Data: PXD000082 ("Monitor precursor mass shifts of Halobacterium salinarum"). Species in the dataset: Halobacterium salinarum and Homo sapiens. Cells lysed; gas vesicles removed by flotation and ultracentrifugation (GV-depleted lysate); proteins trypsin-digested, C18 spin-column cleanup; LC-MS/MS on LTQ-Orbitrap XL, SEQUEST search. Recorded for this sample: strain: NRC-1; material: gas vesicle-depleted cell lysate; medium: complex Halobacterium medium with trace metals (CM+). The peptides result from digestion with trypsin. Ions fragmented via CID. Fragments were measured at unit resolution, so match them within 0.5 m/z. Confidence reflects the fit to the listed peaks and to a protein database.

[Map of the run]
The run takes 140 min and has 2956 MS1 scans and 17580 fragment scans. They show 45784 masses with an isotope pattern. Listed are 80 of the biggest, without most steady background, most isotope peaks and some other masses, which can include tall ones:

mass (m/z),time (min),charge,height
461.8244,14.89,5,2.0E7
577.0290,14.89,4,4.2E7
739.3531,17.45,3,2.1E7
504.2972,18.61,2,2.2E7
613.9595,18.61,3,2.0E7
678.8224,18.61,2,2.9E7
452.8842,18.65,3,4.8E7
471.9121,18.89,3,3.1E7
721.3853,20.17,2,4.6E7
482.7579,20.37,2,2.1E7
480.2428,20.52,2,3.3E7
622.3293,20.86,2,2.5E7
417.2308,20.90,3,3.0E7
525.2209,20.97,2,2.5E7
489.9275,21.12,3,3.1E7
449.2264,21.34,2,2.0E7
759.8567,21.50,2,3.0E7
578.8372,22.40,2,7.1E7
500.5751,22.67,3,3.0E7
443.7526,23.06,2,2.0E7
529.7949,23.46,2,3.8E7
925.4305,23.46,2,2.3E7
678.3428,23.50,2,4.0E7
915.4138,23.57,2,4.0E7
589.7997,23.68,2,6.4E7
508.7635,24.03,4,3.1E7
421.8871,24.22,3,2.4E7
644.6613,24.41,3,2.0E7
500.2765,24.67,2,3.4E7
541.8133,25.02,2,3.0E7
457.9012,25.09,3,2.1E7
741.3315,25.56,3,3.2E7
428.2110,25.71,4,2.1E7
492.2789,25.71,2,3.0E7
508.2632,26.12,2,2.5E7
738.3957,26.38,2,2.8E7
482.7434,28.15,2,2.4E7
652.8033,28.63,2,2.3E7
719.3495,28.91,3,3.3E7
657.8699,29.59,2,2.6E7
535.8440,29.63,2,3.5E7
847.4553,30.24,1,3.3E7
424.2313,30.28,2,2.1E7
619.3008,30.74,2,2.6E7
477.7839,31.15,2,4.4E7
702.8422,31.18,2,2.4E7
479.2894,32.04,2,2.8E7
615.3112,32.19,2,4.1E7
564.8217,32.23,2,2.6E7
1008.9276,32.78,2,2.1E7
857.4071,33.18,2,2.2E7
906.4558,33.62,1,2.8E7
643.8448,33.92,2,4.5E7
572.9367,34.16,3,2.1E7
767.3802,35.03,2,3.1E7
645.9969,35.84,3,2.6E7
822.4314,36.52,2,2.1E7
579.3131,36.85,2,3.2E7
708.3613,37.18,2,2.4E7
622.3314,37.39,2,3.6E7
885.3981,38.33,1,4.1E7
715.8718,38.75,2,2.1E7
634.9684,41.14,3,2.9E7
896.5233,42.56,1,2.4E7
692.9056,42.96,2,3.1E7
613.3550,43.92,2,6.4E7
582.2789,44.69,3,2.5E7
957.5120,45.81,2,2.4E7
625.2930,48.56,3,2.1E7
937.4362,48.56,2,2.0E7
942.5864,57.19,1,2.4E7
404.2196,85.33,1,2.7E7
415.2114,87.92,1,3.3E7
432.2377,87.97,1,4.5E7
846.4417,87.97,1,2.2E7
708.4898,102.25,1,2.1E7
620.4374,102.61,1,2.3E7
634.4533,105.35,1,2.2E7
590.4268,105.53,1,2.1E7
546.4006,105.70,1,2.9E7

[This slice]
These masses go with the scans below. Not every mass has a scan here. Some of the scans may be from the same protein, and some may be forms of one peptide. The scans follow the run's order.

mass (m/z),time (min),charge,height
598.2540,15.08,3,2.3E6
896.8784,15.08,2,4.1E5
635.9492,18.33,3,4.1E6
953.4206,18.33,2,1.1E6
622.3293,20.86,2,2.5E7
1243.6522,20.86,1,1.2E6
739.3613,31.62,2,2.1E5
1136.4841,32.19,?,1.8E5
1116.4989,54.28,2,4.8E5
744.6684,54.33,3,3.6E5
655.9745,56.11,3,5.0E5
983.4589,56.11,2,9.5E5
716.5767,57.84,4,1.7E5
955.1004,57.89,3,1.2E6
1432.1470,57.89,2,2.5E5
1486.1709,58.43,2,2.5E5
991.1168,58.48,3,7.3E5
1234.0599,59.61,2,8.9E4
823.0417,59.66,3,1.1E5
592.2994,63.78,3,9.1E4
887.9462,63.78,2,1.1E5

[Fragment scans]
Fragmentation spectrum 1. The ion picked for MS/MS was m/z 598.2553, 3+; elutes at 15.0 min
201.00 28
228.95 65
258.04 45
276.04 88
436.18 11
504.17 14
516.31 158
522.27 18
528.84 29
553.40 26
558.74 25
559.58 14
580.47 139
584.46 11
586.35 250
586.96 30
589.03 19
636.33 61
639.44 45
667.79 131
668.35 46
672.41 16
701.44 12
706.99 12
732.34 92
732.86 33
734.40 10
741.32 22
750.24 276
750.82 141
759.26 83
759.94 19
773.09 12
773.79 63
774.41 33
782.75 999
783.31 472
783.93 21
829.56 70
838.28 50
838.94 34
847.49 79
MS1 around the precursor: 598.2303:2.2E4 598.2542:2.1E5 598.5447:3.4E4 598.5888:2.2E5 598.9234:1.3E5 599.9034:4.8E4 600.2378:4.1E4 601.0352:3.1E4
Matched peaks:
276.04 → y2 +EK
528.84 → y9^2+
586.35 → y10^2+ +D
667.79 → y11^2+ +Y
732.34 → y12^2+ +E
782.75 → y13^2+ +T
847.49 → y14^2+ +E
228.95 → b2 +VE
759.26 → b13^2+
773.79 → y13-H2O^2+
516.31 → y13-H2O^3+
636.33 → b11-H2O^2+
750.24 → b13-H2O^2+
201.00 → a2
Possible peptides:
- VETEYDNAHDDLDEK 99%
Protein: Prefoldin subunit beta (pfdB, Q9HSH0)

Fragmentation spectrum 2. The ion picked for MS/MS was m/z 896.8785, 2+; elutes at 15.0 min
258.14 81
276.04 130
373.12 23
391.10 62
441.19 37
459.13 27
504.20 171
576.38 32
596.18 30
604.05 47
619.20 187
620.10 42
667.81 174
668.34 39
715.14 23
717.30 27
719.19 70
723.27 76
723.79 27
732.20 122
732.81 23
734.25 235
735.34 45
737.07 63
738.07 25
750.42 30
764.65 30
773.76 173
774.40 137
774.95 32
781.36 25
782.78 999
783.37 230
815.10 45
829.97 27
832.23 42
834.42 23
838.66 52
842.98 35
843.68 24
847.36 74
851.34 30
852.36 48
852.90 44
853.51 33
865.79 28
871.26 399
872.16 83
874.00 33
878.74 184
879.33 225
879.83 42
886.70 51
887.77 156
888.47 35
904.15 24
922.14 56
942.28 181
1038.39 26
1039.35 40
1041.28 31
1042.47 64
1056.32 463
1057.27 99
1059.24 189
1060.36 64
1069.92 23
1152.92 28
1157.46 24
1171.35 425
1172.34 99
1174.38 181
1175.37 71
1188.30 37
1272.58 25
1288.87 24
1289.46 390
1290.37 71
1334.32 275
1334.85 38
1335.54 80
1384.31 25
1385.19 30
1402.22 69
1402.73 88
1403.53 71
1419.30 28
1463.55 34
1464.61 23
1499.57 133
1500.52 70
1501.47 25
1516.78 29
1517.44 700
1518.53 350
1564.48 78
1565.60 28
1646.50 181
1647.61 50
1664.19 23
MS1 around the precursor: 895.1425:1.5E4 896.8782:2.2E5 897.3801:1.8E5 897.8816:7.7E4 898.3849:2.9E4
Same neutral mass as scan 1, at another charge and at about the same time. Shared peaks include scan 1's y2, y11^2+, y12^2+, y13^2+ and y14^2+.
Matched peaks:
276.04 → y2 +EK
391.10 → y3 +D
504.20 → y4 +L
619.20 → y5 +D
734.25 → y6 +D
871.26 → y7 +H
942.28 → y8 +A
1056.32 → y9 +N
1171.35 → y10 +D
1334.32 → y11 +Y
667.81 → y11^2+
1463.55 → y12 +E
732.20 → y12^2+
1564.48 → y13 +T
782.78 → y13^2+
847.36 → y14^2+ +E
459.13 → b4
851.34 → b7 +YDN
1059.24 → b9 +AH
1174.38 → b10 +D
1289.46 → b11 +D
1517.44 → b13 +LD
1646.50 → b14 +E
373.12 → y3-H2O
1038.39 → y9-H2O
1039.35 → y9-NH3
773.76 → y13-H2O^2+
441.19 → b4-H2O
604.05 → b5-H2O
719.19 → b6-H2O
1041.28 → b9-H2O
1499.57 → b13-H2O
887.77 → precursor-H2O^2+
620.10 → y5 isotope
735.34 → y6 isotope
872.16 → y7 isotope
1057.27 → y9 isotope
1060.36 → b9 isotope
1172.34 → y10 isotope
1175.37 → b10 isotope
1290.37 → b11 isotope
1464.61 → y12 isotope
1518.53 → b13 isotope
1565.60 → y13 isotope
1647.61 → b14 isotope
Possible peptides:
- VETEYDNAHDDLDEK 99%
Protein: Prefoldin subunit beta (pfdB, Q9HSH0)

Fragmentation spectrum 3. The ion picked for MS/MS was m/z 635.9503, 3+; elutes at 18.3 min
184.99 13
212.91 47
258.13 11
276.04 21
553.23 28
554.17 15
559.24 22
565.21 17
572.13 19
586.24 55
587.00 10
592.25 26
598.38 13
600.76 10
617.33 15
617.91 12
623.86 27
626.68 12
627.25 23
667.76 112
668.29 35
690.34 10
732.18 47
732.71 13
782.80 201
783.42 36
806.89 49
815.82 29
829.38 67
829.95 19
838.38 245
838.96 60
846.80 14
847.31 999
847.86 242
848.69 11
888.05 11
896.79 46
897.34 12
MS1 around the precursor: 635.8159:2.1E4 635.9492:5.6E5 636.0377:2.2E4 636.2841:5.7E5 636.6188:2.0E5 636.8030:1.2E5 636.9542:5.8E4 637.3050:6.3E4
Against scan 1, the neutral mass is about 113.08 Da heavier. Recurring here: that scan's y2, y10^2+, y11^2+, y12^2+, y13^2+ and y14^2+. Moved by the same mass, divided by the ion's charge: that scan's b13^2+ to 815.82 (b14^2+ here).
Matched peaks:
276.04 → y2 +EK
586.24 → y10^2+
667.76 → y11^2+ +Y
732.18 → y12^2+ +E
782.80 → y13^2+ +T
847.31 → y14^2+ +E
896.79 → y15^2+ +V
212.91 → b2 +LV
815.82 → b14^2+
838.38 → y14-H2O^2+
806.89 → b14-H2O^2+
Possible peptides:
- LVETEYDNAHDDLDEK 99%
Protein: Prefoldin subunit beta (pfdB, Q9HSH0)

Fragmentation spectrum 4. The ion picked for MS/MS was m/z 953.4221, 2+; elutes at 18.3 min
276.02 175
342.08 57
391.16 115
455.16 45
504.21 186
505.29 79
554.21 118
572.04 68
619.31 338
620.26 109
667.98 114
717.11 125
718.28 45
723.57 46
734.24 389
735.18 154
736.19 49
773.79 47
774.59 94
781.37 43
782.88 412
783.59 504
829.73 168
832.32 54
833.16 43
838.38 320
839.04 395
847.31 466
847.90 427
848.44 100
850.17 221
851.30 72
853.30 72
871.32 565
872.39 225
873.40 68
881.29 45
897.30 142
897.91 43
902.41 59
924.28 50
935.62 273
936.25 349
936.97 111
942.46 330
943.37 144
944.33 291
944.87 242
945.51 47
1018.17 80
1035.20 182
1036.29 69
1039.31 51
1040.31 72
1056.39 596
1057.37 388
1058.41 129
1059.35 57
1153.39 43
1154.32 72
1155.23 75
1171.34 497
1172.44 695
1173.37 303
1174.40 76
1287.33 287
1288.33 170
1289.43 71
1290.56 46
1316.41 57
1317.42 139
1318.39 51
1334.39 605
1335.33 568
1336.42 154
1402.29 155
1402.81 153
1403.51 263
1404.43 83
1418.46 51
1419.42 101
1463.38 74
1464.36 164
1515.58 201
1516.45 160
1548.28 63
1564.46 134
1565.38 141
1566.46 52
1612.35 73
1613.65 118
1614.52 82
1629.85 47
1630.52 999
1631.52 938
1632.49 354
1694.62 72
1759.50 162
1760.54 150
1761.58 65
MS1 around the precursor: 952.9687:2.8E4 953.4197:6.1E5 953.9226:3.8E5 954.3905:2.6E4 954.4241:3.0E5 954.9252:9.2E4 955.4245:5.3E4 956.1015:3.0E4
Same neutral mass as scan 3, in a different charge state and at about the same time. The peaks in common include scan 3's y2, y11^2+, y13^2+ and y14^2+.
Matched peaks:
276.02 → y2 +EK
391.16 → y3 +D
504.21 → y4 +L
619.31 → y5 +D
734.24 → y6 +D
871.32 → y7 +H
942.46 → y8 +A
1056.39 → y9 +N
1171.34 → y10 +D
1334.39 → y11 +Y
667.98 → y11^2+
1463.38 → y12 +E
1564.46 → y13 +T
782.88 → y13^2+
847.31 → y14^2+ +E
897.30 → y15^2+ +V
342.08 → b3 +LVE
572.04 → b5 +TE
850.17 → b7 +YD
1035.20 → b9 +NA
1172.44 → b10 +H
1287.33 → b11 +D
1402.29 → b12 +D
1515.58 → b13 +L
1630.52 → b14 +D
1759.50 → b15 +E
853.30 → y7-H2O
924.28 → y8-H2O
1039.31 → y9-NH3
1153.39 → y10-H2O
1316.41 → y11-H2O
1317.42 → y11-NH3
554.21 → b5-H2O
832.32 → b7-H2O
1613.65 → b14-NH3
717.11 → b6-H2O or y6-NH3
944.33 → precursor-H2O^2+
505.29 → y4 isotope
620.26 → y5 isotope
851.30 → b7 isotope
872.39 → y7 isotope
943.37 → y8 isotope
1036.29 → b9 isotope
1057.37 → y9 isotope
1173.37 → b10 isotope
1288.33 → b11 isotope
1318.39 → y11-NH3 isotope
1335.33 → y11 isotope
1516.45 → b13 isotope
1565.38 → y13 isotope
1614.52 → b14-NH3 isotope
1631.52 → b14 isotope
1760.54 → b15 isotope
Possible peptides:
- LVETEYDNAHDDLDEK 99%
Protein: Prefoldin subunit beta (pfdB, Q9HSH0)

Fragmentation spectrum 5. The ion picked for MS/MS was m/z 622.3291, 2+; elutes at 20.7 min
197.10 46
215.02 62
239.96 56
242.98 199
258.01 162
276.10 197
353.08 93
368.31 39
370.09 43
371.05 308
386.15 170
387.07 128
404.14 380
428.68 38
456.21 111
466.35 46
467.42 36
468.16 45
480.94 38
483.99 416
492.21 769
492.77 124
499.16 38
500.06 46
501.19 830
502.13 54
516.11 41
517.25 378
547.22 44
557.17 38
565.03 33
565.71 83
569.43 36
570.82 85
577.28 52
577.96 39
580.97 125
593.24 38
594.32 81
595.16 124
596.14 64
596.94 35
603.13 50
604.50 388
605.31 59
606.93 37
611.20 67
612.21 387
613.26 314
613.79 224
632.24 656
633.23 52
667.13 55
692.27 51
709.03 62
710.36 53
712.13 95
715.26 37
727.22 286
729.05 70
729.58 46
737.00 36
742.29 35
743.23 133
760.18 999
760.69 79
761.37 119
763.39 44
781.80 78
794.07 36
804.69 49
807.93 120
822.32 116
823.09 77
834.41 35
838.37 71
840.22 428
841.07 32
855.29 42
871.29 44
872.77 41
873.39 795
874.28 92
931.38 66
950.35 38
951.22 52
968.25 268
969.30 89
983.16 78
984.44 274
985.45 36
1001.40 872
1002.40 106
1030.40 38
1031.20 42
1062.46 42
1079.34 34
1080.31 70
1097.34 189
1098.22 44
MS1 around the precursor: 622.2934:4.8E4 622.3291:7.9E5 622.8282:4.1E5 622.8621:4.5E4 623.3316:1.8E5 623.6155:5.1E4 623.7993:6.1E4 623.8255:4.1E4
Matched peaks:
276.10 → y2 +EK
404.14 → y3 +Q
517.25 → y4 +L
632.24 → y5 +D
760.18 → y6 +Q
873.39 → y7 +L
1001.40 → y8 +Q
501.19 → y8^2+
565.71 → y9^2+ +E
242.98 → b2 +LE
371.05 → b3 +Q
483.99 → b4 +L
612.21 → b5 +Q
727.22 → b6 +D
840.22 → b7 +L
968.25 → b8 +Q
1097.34 → b9 +E
258.01 → y2-H2O
386.15 → y3-H2O
499.16 → y4-H2O
742.29 → y6-H2O
743.23 → y6-NH3
855.29 → y7-H2O
984.44 → y8-NH3
353.08 → b3-H2O
594.32 → b5-H2O
595.16 → b5-NH3
822.32 → b7-H2O
950.35 → b8-H2O
1079.34 → b9-H2O
1080.31 → b9-NH3
215.02 → a2
456.21 → a4
596.14 → b5-NH3 isotope
633.23 → y5 isotope
841.07 → b7 isotope
874.28 → y7 isotope
969.30 → b8 isotope
985.45 → y8-NH3 isotope
1002.40 → y8 isotope
1098.22 → b9 isotope
Possible peptides:
- LEQLQDLQEK 99%
Protein: Prefoldin subunit beta (pfdB, Q9HSH0)

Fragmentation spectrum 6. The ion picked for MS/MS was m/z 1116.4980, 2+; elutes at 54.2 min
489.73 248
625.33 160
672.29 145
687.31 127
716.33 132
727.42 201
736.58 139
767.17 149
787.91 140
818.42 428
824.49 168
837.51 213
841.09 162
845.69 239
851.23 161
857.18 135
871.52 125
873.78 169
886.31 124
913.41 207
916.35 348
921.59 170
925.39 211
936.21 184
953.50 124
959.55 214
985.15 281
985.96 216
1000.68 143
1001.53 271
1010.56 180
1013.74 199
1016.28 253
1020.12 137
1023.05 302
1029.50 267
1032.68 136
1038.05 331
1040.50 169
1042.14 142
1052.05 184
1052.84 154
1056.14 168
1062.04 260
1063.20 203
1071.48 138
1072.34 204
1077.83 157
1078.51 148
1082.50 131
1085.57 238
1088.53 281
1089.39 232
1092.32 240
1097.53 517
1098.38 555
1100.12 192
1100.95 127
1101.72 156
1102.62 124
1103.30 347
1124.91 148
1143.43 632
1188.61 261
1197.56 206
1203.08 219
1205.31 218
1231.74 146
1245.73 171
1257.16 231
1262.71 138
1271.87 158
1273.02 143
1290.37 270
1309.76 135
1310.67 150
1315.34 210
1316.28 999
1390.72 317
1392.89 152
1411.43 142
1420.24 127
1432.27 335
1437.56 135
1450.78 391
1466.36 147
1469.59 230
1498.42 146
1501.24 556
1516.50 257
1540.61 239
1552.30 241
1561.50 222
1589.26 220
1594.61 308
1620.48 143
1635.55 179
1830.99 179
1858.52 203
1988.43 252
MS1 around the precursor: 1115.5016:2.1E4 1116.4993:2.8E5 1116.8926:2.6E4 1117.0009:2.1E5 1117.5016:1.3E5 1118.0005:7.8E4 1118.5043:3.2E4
Matched peaks: no assignments
Possible peptides: unassigned

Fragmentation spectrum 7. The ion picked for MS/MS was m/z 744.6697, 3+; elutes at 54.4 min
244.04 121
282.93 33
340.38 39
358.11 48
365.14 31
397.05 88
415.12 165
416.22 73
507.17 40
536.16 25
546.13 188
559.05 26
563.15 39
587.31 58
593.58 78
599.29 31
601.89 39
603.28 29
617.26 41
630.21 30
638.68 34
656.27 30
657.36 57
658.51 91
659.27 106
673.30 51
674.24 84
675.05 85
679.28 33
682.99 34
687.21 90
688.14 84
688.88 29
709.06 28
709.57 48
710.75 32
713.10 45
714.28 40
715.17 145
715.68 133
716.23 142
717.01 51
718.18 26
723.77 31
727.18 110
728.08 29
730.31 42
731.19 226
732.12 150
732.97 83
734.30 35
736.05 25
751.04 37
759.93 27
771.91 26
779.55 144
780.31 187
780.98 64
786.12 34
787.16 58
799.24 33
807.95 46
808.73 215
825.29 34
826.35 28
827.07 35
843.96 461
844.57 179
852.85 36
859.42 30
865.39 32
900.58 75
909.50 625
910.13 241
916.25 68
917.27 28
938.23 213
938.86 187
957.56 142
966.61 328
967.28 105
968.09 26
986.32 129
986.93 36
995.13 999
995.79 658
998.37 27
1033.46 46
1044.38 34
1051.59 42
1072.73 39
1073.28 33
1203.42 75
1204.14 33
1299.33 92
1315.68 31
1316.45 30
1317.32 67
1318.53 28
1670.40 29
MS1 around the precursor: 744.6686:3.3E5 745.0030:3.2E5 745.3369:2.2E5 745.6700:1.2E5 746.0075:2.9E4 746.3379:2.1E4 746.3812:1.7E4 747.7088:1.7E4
Matched peaks:
244.04 → y3 +PGA
358.11 → y5 +GG
415.12 → y6 +G
546.13 → y7 +M
617.26 → y8 +A
674.24 → y9 +G
731.19 → y10 +G
859.42 → y12 +GA
916.25 → y13 +G
587.31 → b5
1203.42 → b10
687.21 → b12^2+ +LG
715.68 → b13^2+ +G
780.31 → b15^2+ +AG
808.73 → b16^2+ +G
843.96 → b17^2+ +A
909.50 → b18^2+ +M
938.23 → b19^2+ +G
966.61 → b20^2+ +G
995.13 → b21^2+ +G
397.05 → y6-H2O
1044.38 → a9
957.56 → b20-H2O^2+ or b8
986.32 → b21-H2O^2+ or b21-NH3^2+
917.27 → y13 isotope
Possible peptides:
- ESLQEELQDMLGGAGGAMGGGPGA 90%
Protein: Prefoldin subunit beta (pfdB, Q9HSH0)

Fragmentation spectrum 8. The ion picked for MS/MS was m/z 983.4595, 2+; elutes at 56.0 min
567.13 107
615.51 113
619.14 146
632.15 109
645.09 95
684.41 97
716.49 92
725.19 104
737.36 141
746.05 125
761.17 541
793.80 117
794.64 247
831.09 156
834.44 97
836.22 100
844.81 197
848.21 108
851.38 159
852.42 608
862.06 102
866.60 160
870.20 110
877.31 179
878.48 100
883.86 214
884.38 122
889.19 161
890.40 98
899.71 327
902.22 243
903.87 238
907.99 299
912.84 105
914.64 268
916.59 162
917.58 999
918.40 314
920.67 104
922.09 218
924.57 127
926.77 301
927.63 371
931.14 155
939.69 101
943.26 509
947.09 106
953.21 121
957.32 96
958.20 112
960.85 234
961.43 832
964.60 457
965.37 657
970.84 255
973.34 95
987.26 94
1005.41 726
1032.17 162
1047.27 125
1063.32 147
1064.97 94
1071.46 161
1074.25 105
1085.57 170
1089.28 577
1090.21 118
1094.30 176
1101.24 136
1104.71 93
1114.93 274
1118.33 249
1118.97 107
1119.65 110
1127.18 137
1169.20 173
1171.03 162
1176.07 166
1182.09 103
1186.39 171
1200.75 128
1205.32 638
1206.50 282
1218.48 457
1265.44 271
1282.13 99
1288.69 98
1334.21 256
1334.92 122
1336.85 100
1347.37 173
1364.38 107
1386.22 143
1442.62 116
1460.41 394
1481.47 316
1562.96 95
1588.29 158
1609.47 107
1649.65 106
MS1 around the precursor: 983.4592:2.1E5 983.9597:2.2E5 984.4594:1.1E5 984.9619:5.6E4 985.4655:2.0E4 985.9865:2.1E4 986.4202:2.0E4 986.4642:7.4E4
Matched peaks:
619.14 → y5
877.31 → y7 +EE
1005.41 → y8 +Q
1118.33 → y9 +L
1205.32 → y10 +S
1481.47 → y12 +FE
1609.47 → y13 +Q
632.15 → b5
761.17 → b6 +E
848.21 → b7 +S
961.43 → b8 +L
1089.28 → b9 +Q
1218.48 → b10 +E
1347.37 → b11 +E
1460.41 → b12 +L
831.09 → b7-NH3
943.26 → b8-H2O
878.48 → y7 isotope
1090.21 → b9 isotope
1206.50 → y10 isotope
Possible peptides:
- VQEQFESLQEELQDML 99%
Protein: Prefoldin subunit beta (pfdB, Q9HSH0)

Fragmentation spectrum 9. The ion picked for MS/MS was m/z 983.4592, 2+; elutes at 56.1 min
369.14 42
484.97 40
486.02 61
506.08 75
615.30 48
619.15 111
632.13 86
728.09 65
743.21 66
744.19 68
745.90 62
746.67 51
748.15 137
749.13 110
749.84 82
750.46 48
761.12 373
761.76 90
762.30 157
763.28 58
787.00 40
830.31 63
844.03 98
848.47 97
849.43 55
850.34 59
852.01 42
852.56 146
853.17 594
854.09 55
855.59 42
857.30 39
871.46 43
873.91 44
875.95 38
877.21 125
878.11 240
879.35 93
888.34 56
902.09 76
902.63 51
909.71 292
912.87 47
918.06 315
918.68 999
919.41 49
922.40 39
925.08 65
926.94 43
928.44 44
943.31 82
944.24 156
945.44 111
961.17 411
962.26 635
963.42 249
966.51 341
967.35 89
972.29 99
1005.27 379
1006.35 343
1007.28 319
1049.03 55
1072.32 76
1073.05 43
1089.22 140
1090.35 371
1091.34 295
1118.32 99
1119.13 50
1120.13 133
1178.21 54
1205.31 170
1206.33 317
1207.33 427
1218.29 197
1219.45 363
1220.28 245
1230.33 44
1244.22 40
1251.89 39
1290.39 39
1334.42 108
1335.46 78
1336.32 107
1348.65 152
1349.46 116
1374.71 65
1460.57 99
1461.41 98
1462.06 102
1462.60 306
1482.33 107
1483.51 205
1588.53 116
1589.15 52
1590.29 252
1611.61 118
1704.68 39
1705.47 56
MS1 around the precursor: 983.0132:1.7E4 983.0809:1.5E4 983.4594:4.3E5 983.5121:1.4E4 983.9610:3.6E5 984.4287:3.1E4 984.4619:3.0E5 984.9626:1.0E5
Same precursor as scan 8 and at about the same time. Shared peaks include that scan's b9, b10, b12, y5, y7, y8, y9 and y10.
Matched peaks:
506.08 → y4
619.15 → y5 +L
748.15 → y6 +E
877.21 → y7 +E
1005.27 → y8 +Q
1118.32 → y9 +L
1205.31 → y10 +S
1334.42 → y11 +E
484.97 → b4
632.13 → b5 +F
761.12 → b6 +E
961.17 → b8 +SL
1089.22 → b9 +Q
1218.29 → b10 +E
1460.57 → b12 +EL
1588.53 → b13 +Q
743.21 → b6-H2O
744.19 → b6-NH3
943.31 → b8-H2O
944.24 → b8-NH3
1072.32 → b9-NH3
1119.13 → y9 isotope
1335.46 → y11 isotope
1461.41 → b12 isotope
Possible peptides:
- VQEQFESLQEELQDML 99%
Protein: Prefoldin subunit beta (pfdB, Q9HSH0)

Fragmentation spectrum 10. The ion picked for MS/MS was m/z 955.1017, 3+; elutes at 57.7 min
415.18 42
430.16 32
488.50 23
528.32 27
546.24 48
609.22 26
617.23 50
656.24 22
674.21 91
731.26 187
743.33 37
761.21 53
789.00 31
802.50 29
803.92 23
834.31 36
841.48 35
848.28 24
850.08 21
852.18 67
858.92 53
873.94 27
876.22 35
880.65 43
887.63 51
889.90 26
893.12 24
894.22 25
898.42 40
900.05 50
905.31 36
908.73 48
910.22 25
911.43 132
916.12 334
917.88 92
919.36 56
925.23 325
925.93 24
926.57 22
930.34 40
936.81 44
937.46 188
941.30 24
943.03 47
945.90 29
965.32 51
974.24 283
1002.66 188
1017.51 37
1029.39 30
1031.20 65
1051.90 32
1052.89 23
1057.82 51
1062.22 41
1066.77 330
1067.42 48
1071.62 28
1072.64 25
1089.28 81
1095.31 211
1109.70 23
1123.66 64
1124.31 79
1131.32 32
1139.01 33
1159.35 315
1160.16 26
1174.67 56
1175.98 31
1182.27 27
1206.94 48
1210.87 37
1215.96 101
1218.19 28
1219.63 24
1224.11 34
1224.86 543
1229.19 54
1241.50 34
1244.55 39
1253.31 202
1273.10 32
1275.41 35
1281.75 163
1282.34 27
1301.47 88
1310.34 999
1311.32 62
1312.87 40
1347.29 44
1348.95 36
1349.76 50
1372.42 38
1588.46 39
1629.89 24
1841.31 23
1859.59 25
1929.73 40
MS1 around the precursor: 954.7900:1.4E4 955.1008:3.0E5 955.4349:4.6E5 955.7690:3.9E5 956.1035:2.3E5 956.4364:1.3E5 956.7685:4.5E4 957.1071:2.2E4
Relative to scan 7, the neutral mass is about 631.30 Da heavier. Shared peaks include scan 7's y6, y7, y8, y9, y10 and y13. Shifted by that mass, divided by the ion's charge: that scan's b12^2+ to 1002.66 (b17^2+ here), b17^2+ to 1159.35 (b22^2+ here), b18^2+ to 1224.86 (b23^2+ here), b21^2+ to 1310.34 (b26^2+ here).
Matched peaks:
415.18 → y6
546.24 → y7 +M
617.23 → y8 +A
674.21 → y9 +G
731.26 → y10 +G
916.12 → y13 +GGA
1029.39 → y14 +L
1275.41 → y16 +DM
761.21 → b6
848.28 → b7 +S
1089.28 → b9 +LQ
917.88 → b15^2+
974.24 → b16^2+ +L
1002.66 → b17^2+ +G
1066.77 → b19^2+ +GA
1095.31 → b20^2+ +G
1159.35 → b22^2+ +GA
1224.86 → b23^2+ +M
1253.31 → b24^2+ +G
1281.75 → b25^2+ +G
1310.34 → b26^2+ +G
1215.96 → b23-H2O^2+
1301.47 → b26-H2O^2+
Possible peptides:
- VQEQFESLQEELQDMLGGAGGAMGGGPGA 90%
Protein: Prefoldin subunit beta (pfdB, Q9HSH0)

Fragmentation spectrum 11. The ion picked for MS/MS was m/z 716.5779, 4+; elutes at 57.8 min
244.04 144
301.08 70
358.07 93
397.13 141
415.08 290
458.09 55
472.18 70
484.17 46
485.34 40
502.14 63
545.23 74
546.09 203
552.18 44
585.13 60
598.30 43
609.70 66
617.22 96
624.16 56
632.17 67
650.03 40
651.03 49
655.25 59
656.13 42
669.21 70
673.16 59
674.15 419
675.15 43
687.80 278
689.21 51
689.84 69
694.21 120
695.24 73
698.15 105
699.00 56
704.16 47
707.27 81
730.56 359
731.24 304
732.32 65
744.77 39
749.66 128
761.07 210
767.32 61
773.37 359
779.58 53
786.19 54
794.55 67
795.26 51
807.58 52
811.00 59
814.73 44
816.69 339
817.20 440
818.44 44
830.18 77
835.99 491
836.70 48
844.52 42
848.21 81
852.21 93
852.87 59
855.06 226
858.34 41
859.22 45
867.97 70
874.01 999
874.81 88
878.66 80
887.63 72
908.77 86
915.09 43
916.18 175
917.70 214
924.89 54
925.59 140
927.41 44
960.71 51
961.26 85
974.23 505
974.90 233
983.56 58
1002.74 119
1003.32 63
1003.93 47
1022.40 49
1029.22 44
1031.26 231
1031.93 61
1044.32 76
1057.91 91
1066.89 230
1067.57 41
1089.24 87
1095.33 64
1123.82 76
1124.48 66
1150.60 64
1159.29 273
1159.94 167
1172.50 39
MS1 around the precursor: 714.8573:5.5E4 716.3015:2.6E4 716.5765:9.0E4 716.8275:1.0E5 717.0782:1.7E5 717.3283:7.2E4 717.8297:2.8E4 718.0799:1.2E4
The same neutral mass as scan 10, in a different charge state and at about the same time. Recurring here: scan 10's b20^2+, b22^2+, y6, y7, y8, y9, y10 and y13.
Matched peaks:
244.04 → y3 +PGA
301.08 → y4 +G
358.07 → y5 +G
415.08 → y6 +G
546.09 → y7 +M
617.22 → y8 +A
674.15 → y9 +G
731.24 → y10 +G
859.22 → y12 +GA
916.18 → y13 +G
632.17 → b5
761.07 → b6 +E
848.21 → b7 +S
961.26 → b8 +L
852.21 → b14^2+
917.70 → b15^2+ +M
974.23 → b16^2+ +L
1002.74 → b17^2+ +G
1031.26 → b18^2+ +G
1066.89 → b19^2+ +A
1095.33 → b20^2+ +G
1159.29 → b22^2+ +GA
397.13 → y6-H2O
908.77 → b15-H2O^2+
1057.91 → b19-H2O^2+
675.15 → y9 isotope
732.32 → y10 isotope
Possible peptides:
- VQEQFESLQEELQDMLGGAGGAMGGGPGA 99%
Protein: Prefoldin subunit beta (pfdB, Q9HSH0)

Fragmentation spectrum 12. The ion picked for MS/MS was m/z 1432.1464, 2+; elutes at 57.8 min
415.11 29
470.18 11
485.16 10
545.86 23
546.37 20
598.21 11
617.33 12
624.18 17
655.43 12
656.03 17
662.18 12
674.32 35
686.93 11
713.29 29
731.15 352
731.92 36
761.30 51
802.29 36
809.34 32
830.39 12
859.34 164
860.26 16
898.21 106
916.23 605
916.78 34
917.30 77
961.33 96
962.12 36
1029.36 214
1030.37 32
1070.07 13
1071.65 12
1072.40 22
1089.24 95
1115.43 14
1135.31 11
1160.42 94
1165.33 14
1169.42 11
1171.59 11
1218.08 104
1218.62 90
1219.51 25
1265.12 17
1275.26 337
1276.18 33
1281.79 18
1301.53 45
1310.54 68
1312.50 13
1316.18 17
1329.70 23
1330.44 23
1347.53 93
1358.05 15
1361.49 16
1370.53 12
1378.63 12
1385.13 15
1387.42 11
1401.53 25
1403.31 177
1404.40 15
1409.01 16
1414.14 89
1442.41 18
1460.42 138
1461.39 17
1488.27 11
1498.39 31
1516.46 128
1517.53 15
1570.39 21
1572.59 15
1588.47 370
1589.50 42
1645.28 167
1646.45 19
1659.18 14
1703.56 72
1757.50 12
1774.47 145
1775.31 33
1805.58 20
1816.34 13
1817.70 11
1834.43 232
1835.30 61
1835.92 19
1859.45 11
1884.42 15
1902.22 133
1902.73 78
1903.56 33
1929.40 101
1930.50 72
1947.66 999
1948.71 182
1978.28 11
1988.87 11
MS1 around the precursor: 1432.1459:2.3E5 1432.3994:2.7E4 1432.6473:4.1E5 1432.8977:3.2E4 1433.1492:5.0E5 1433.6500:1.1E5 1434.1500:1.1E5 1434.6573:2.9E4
The same neutral mass as scan 11, at another charge and at about the same time. Recurring here: scan 11's b6, b8, y6, y7, y10, y12 and y13.
Matched peaks:
415.11 → y6
545.86 → y7 +M
731.15 → y10 +GGA
802.29 → y11 +A
859.34 → y12 +G
916.23 → y13 +G
1029.36 → y14 +L
1160.42 → y15 +M
1275.26 → y16 +D
1403.31 → y17 +Q
1516.46 → y18 +L
1645.28 → y19 +E
1774.47 → y20 +E
1902.73 → y21 +Q
761.30 → b6
961.33 → b8 +SL
1089.24 → b9 +Q
1218.08 → b10 +E
1347.53 → b11 +E
1460.42 → b12 +L
1588.47 → b13 +Q
1703.56 → b14 +D
1834.43 → b15 +M
1947.66 → b16 +L
898.21 → y13-H2O
1498.39 → y18-H2O
1072.40 → b9-NH3
1330.44 → b11-NH3
1570.39 → b13-H2O
860.26 → y12 isotope
1030.37 → y14 isotope
1276.18 → y16 isotope
1404.40 → y17 isotope
1461.39 → b12 isotope
1517.53 → y18 isotope
1589.50 → b13 isotope
1646.45 → y19 isotope
1775.31 → y20 isotope
1835.30 → b15 isotope
1903.56 → y21 isotope
1948.71 → b16 isotope
Possible peptides:
- VQEQFESLQEELQDMLGGAGGAMGGGPGA 99%
Protein: Prefoldin subunit beta (pfdB, Q9HSH0)

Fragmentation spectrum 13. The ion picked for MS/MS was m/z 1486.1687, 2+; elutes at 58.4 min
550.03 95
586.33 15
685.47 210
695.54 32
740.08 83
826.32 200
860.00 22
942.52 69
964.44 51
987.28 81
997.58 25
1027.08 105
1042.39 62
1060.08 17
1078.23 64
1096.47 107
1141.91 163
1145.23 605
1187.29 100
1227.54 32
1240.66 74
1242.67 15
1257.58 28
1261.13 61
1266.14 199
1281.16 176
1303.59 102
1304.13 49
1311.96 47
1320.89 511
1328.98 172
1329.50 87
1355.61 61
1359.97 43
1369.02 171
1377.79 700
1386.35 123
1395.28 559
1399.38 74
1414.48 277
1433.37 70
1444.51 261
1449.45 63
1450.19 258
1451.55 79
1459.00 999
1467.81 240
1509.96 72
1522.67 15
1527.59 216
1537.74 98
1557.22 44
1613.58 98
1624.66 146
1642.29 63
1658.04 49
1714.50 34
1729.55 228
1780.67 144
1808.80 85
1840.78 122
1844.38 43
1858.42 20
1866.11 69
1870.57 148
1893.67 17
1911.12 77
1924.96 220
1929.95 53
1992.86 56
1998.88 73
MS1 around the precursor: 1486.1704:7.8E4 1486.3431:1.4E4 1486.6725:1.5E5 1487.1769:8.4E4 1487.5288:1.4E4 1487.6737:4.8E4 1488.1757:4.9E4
Matched peaks:
1145.23 → y10
1329.50 → y12 +AL
1444.51 → y13 +D
1729.55 → y16 +TAL
826.32 → b7
1042.39 → b9 +SE
1414.48 → b13
1527.59 → b14 +L
1998.88 → b19
1840.78 → y17-H2O
1096.47 → b10-NH3
1624.66 → b15-H2O
1808.80 → b17-H2O
Possible peptides:
- QQAEQQLSEAETALDALGDIEESTTMY 90%
Protein: Prefoldin subunit beta (pfdB, Q9HSH0)

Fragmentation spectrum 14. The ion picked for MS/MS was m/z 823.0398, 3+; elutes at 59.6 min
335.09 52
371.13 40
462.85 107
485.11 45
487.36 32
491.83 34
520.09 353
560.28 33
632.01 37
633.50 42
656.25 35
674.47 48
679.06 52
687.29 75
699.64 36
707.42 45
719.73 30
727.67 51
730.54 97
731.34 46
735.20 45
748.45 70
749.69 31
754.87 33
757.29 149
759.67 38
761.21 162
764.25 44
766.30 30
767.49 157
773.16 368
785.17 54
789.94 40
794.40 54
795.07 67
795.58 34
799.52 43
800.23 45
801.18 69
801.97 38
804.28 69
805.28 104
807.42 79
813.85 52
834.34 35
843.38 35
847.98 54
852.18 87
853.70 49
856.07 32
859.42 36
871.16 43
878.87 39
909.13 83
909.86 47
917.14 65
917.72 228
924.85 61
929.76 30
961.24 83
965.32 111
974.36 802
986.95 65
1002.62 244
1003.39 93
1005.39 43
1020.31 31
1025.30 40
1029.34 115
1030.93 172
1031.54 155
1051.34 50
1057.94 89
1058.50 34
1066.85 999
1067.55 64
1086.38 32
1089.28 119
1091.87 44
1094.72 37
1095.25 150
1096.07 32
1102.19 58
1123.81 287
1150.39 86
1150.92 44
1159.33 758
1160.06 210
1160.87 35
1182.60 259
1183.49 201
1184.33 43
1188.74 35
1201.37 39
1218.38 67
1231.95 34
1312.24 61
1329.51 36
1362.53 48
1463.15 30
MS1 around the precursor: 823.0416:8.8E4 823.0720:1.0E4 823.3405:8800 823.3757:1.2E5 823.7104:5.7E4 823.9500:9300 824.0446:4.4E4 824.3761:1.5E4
Relative to scan 12, the neutral mass is about 396.18 Da lighter. Shared peaks include that scan's b6, b8, b9 and b10. Moved by the same mass: scan 12's y10 to 335.09 (y4 here), y12 to 462.85 (y6 here), y13 to 520.09 (y7 here), y15 to 764.25 (y9 here).
Matched peaks:
335.09 → y4
462.85 → y6 +GA
520.09 → y7 +G
764.25 → y9 +ML
485.11 → b4
632.01 → b5 +F
761.21 → b6 +E
961.24 → b8 +SL
1089.28 → b9 +Q
1218.38 → b10 +E
730.54 → b12^2+ +EL
852.18 → b14^2+ +QD
917.72 → b15^2+ +M
974.36 → b16^2+ +L
1002.62 → b17^2+ +G
1031.54 → b18^2+ +G
1066.85 → b19^2+ +A
1095.25 → b20^2+ +G
1123.81 → b21^2+ +G
1159.33 → b22^2+ +A
965.32 → b16-H2O^2+
1057.94 → b19-H2O^2+
1150.39 → b22-H2O^2+
Possible peptides:
- VQEQFESLQEELQDMLGGAGGAM 90%
Protein: Prefoldin subunit beta (pfdB, Q9HSH0)

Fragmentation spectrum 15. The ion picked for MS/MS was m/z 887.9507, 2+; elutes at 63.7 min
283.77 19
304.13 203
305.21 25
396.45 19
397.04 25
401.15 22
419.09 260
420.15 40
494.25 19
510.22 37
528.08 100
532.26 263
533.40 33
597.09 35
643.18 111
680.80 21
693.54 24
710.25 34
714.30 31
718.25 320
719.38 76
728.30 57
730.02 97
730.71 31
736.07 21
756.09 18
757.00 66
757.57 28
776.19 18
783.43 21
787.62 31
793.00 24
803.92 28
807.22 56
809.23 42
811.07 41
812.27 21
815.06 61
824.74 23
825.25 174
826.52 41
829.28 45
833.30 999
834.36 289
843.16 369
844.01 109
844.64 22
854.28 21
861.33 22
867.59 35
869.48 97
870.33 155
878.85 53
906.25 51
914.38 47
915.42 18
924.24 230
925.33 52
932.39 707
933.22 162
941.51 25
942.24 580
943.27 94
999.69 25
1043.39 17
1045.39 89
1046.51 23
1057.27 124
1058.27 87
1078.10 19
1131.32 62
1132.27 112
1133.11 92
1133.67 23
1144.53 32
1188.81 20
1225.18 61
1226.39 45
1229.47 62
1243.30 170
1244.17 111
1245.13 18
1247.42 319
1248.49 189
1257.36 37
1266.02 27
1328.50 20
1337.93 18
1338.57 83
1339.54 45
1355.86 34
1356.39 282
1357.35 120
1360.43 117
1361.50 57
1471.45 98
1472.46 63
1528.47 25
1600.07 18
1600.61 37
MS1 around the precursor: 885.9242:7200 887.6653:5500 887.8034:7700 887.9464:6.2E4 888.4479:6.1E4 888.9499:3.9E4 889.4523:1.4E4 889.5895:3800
Matched peaks:
304.13 → y2 +ER
419.09 → y3 +D
532.26 → y4 +I
718.25 → y5 +W
833.30 → y6 +D
932.39 → y7 +V
1045.39 → y8 +L
1132.27 → y9 +S
1247.42 → y10 +D
1360.43 → y11 +I
680.80 → y11^2+
528.08 → b5
643.18 → b6 +D
730.02 → b7 +S
843.16 → b8 +L
942.24 → b9 +V
1057.27 → b10 +D
1243.30 → b11 +W
1356.39 → b12 +I
1471.45 → b13 +D
1600.61 → b14 +E
1229.47 → y10-H2O
397.04 → b4-H2O
510.22 → b5-H2O
825.25 → b8-H2O
924.24 → b9-H2O
1338.57 → b12-H2O
1328.50 → a12
878.85 → precursor-H2O^2+
420.15 → y3 isotope
533.40 → y4 isotope
719.38 → y5 isotope
834.36 → y6 isotope
844.01 → b8 isotope
925.33 → b9-H2O isotope
933.22 → y7 isotope
943.27 → b9 isotope
1046.51 → y8 isotope
1058.27 → b10 isotope
1133.11 → y9 isotope
1244.17 → b11 isotope
1248.49 → y10 isotope
1339.54 → b12-H2O isotope
1357.35 → b12 isotope
1361.50 → y11 isotope
1472.46 → b13 isotope
Possible peptides:
- AETLIDSLVDWIDER 99%
Protein: AlkP-core domain protein (VNG_0061C, Q9HSV3)

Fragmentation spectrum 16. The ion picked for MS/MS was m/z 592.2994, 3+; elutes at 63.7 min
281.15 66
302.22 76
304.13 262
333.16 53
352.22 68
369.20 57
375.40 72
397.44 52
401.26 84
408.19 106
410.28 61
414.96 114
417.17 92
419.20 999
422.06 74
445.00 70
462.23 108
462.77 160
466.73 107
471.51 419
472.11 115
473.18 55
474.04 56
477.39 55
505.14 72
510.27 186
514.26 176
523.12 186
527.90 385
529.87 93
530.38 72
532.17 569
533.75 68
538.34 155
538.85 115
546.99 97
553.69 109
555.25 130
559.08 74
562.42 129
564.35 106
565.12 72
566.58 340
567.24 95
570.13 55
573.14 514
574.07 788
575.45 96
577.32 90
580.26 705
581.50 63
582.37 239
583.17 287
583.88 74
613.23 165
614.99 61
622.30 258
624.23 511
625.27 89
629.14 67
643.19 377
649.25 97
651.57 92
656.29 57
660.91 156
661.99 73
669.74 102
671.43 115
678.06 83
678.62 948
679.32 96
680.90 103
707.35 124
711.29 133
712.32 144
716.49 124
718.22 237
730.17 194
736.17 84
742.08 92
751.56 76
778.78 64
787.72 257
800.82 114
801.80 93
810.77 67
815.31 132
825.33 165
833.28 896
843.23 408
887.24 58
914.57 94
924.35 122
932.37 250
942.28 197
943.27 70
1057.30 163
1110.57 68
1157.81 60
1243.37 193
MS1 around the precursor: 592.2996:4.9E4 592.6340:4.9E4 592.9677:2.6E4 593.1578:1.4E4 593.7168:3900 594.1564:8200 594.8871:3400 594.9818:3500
Same neutral mass as scan 15, in a different charge state and at about the same time. The peaks in common include that scan's b11, y2, y3, y4, y5, y6, y7 and y11^2+.
Matched peaks:
304.13 → y2 +ER
419.20 → y3 +D
532.17 → y4 +I
718.22 → y5 +W
833.28 → y6 +D
417.17 → y6^2+
932.37 → y7 +V
466.73 → y7^2+
523.12 → y8^2+ +L
566.58 → y9^2+ +S
624.23 → y10^2+ +D
680.90 → y11^2+ +I
787.72 → y13^2+ +TL
414.96 → b4
643.19 → b6 +ID
730.17 → b7 +S
843.23 → b8 +L
422.06 → b8^2+
942.28 → b9 +V
471.51 → b9^2+
1057.30 → b10 +D
1243.37 → b11 +W
622.30 → b11^2+
678.62 → b12^2+ +I
736.17 → b13^2+ +D
800.82 → b14^2+ +E
778.78 → y13-H2O^2+
510.27 → b5-H2O
462.77 → b9-H2O^2+
943.27 → b9 isotope
Possible peptides:
- AETLIDSLVDWIDER 99%
Protein: AlkP-core domain protein (VNG_0061C, Q9HSV3)

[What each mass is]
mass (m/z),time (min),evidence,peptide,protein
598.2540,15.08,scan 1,VETEYDNAHDDLDEK,pfdB
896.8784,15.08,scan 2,VETEYDNAHDDLDEK,pfdB
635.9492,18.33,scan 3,LVETEYDNAHDDLDEK,pfdB
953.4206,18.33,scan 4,LVETEYDNAHDDLDEK,pfdB
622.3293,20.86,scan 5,LEQLQDLQEK,pfdB
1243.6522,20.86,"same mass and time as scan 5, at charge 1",LEQLQDLQEK,pfdB
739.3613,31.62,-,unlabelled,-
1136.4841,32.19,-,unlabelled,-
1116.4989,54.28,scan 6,unlabelled,-
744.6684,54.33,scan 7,ESLQEELQDMLGGAGGAMGGGPGA,pfdB
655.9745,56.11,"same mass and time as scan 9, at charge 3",VQEQFESLQEELQDML,pfdB
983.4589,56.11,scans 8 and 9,VQEQFESLQEELQDML,pfdB
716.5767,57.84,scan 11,VQEQFESLQEELQDMLGGAGGAMGGGPGA,pfdB
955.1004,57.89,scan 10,VQEQFESLQEELQDMLGGAGGAMGGGPGA,pfdB
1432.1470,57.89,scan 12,VQEQFESLQEELQDMLGGAGGAMGGGPGA,pfdB
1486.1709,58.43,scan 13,QQAEQQLSEAETALDALGDIEESTTMY,pfdB
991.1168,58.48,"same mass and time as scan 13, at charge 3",QQAEQQLSEAETALDALGDIEESTTMY,pfdB
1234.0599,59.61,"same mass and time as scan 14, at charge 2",VQEQFESLQEELQDMLGGAGGAM,pfdB
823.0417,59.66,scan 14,VQEQFESLQEELQDMLGGAGGAM,pfdB
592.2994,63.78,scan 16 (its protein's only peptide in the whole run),AETLIDSLVDWIDER,AlkP-core domain protein (Q9HSV3) (rests on one peptide)
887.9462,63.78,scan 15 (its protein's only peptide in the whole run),AETLIDSLVDWIDER,AlkP-core domain protein (Q9HSV3) (rests on one peptide)

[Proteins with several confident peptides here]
- Scans 1, 2, 3, 4, 5, 7, 8, 9, 10, 11, 12, 13 and 14: 8 peptides of Prefoldin subunit beta (pfdB, Q9HSH0). These scans cover residues 13-22, 31-57, 64-79 and 97-125 of its 125 residues.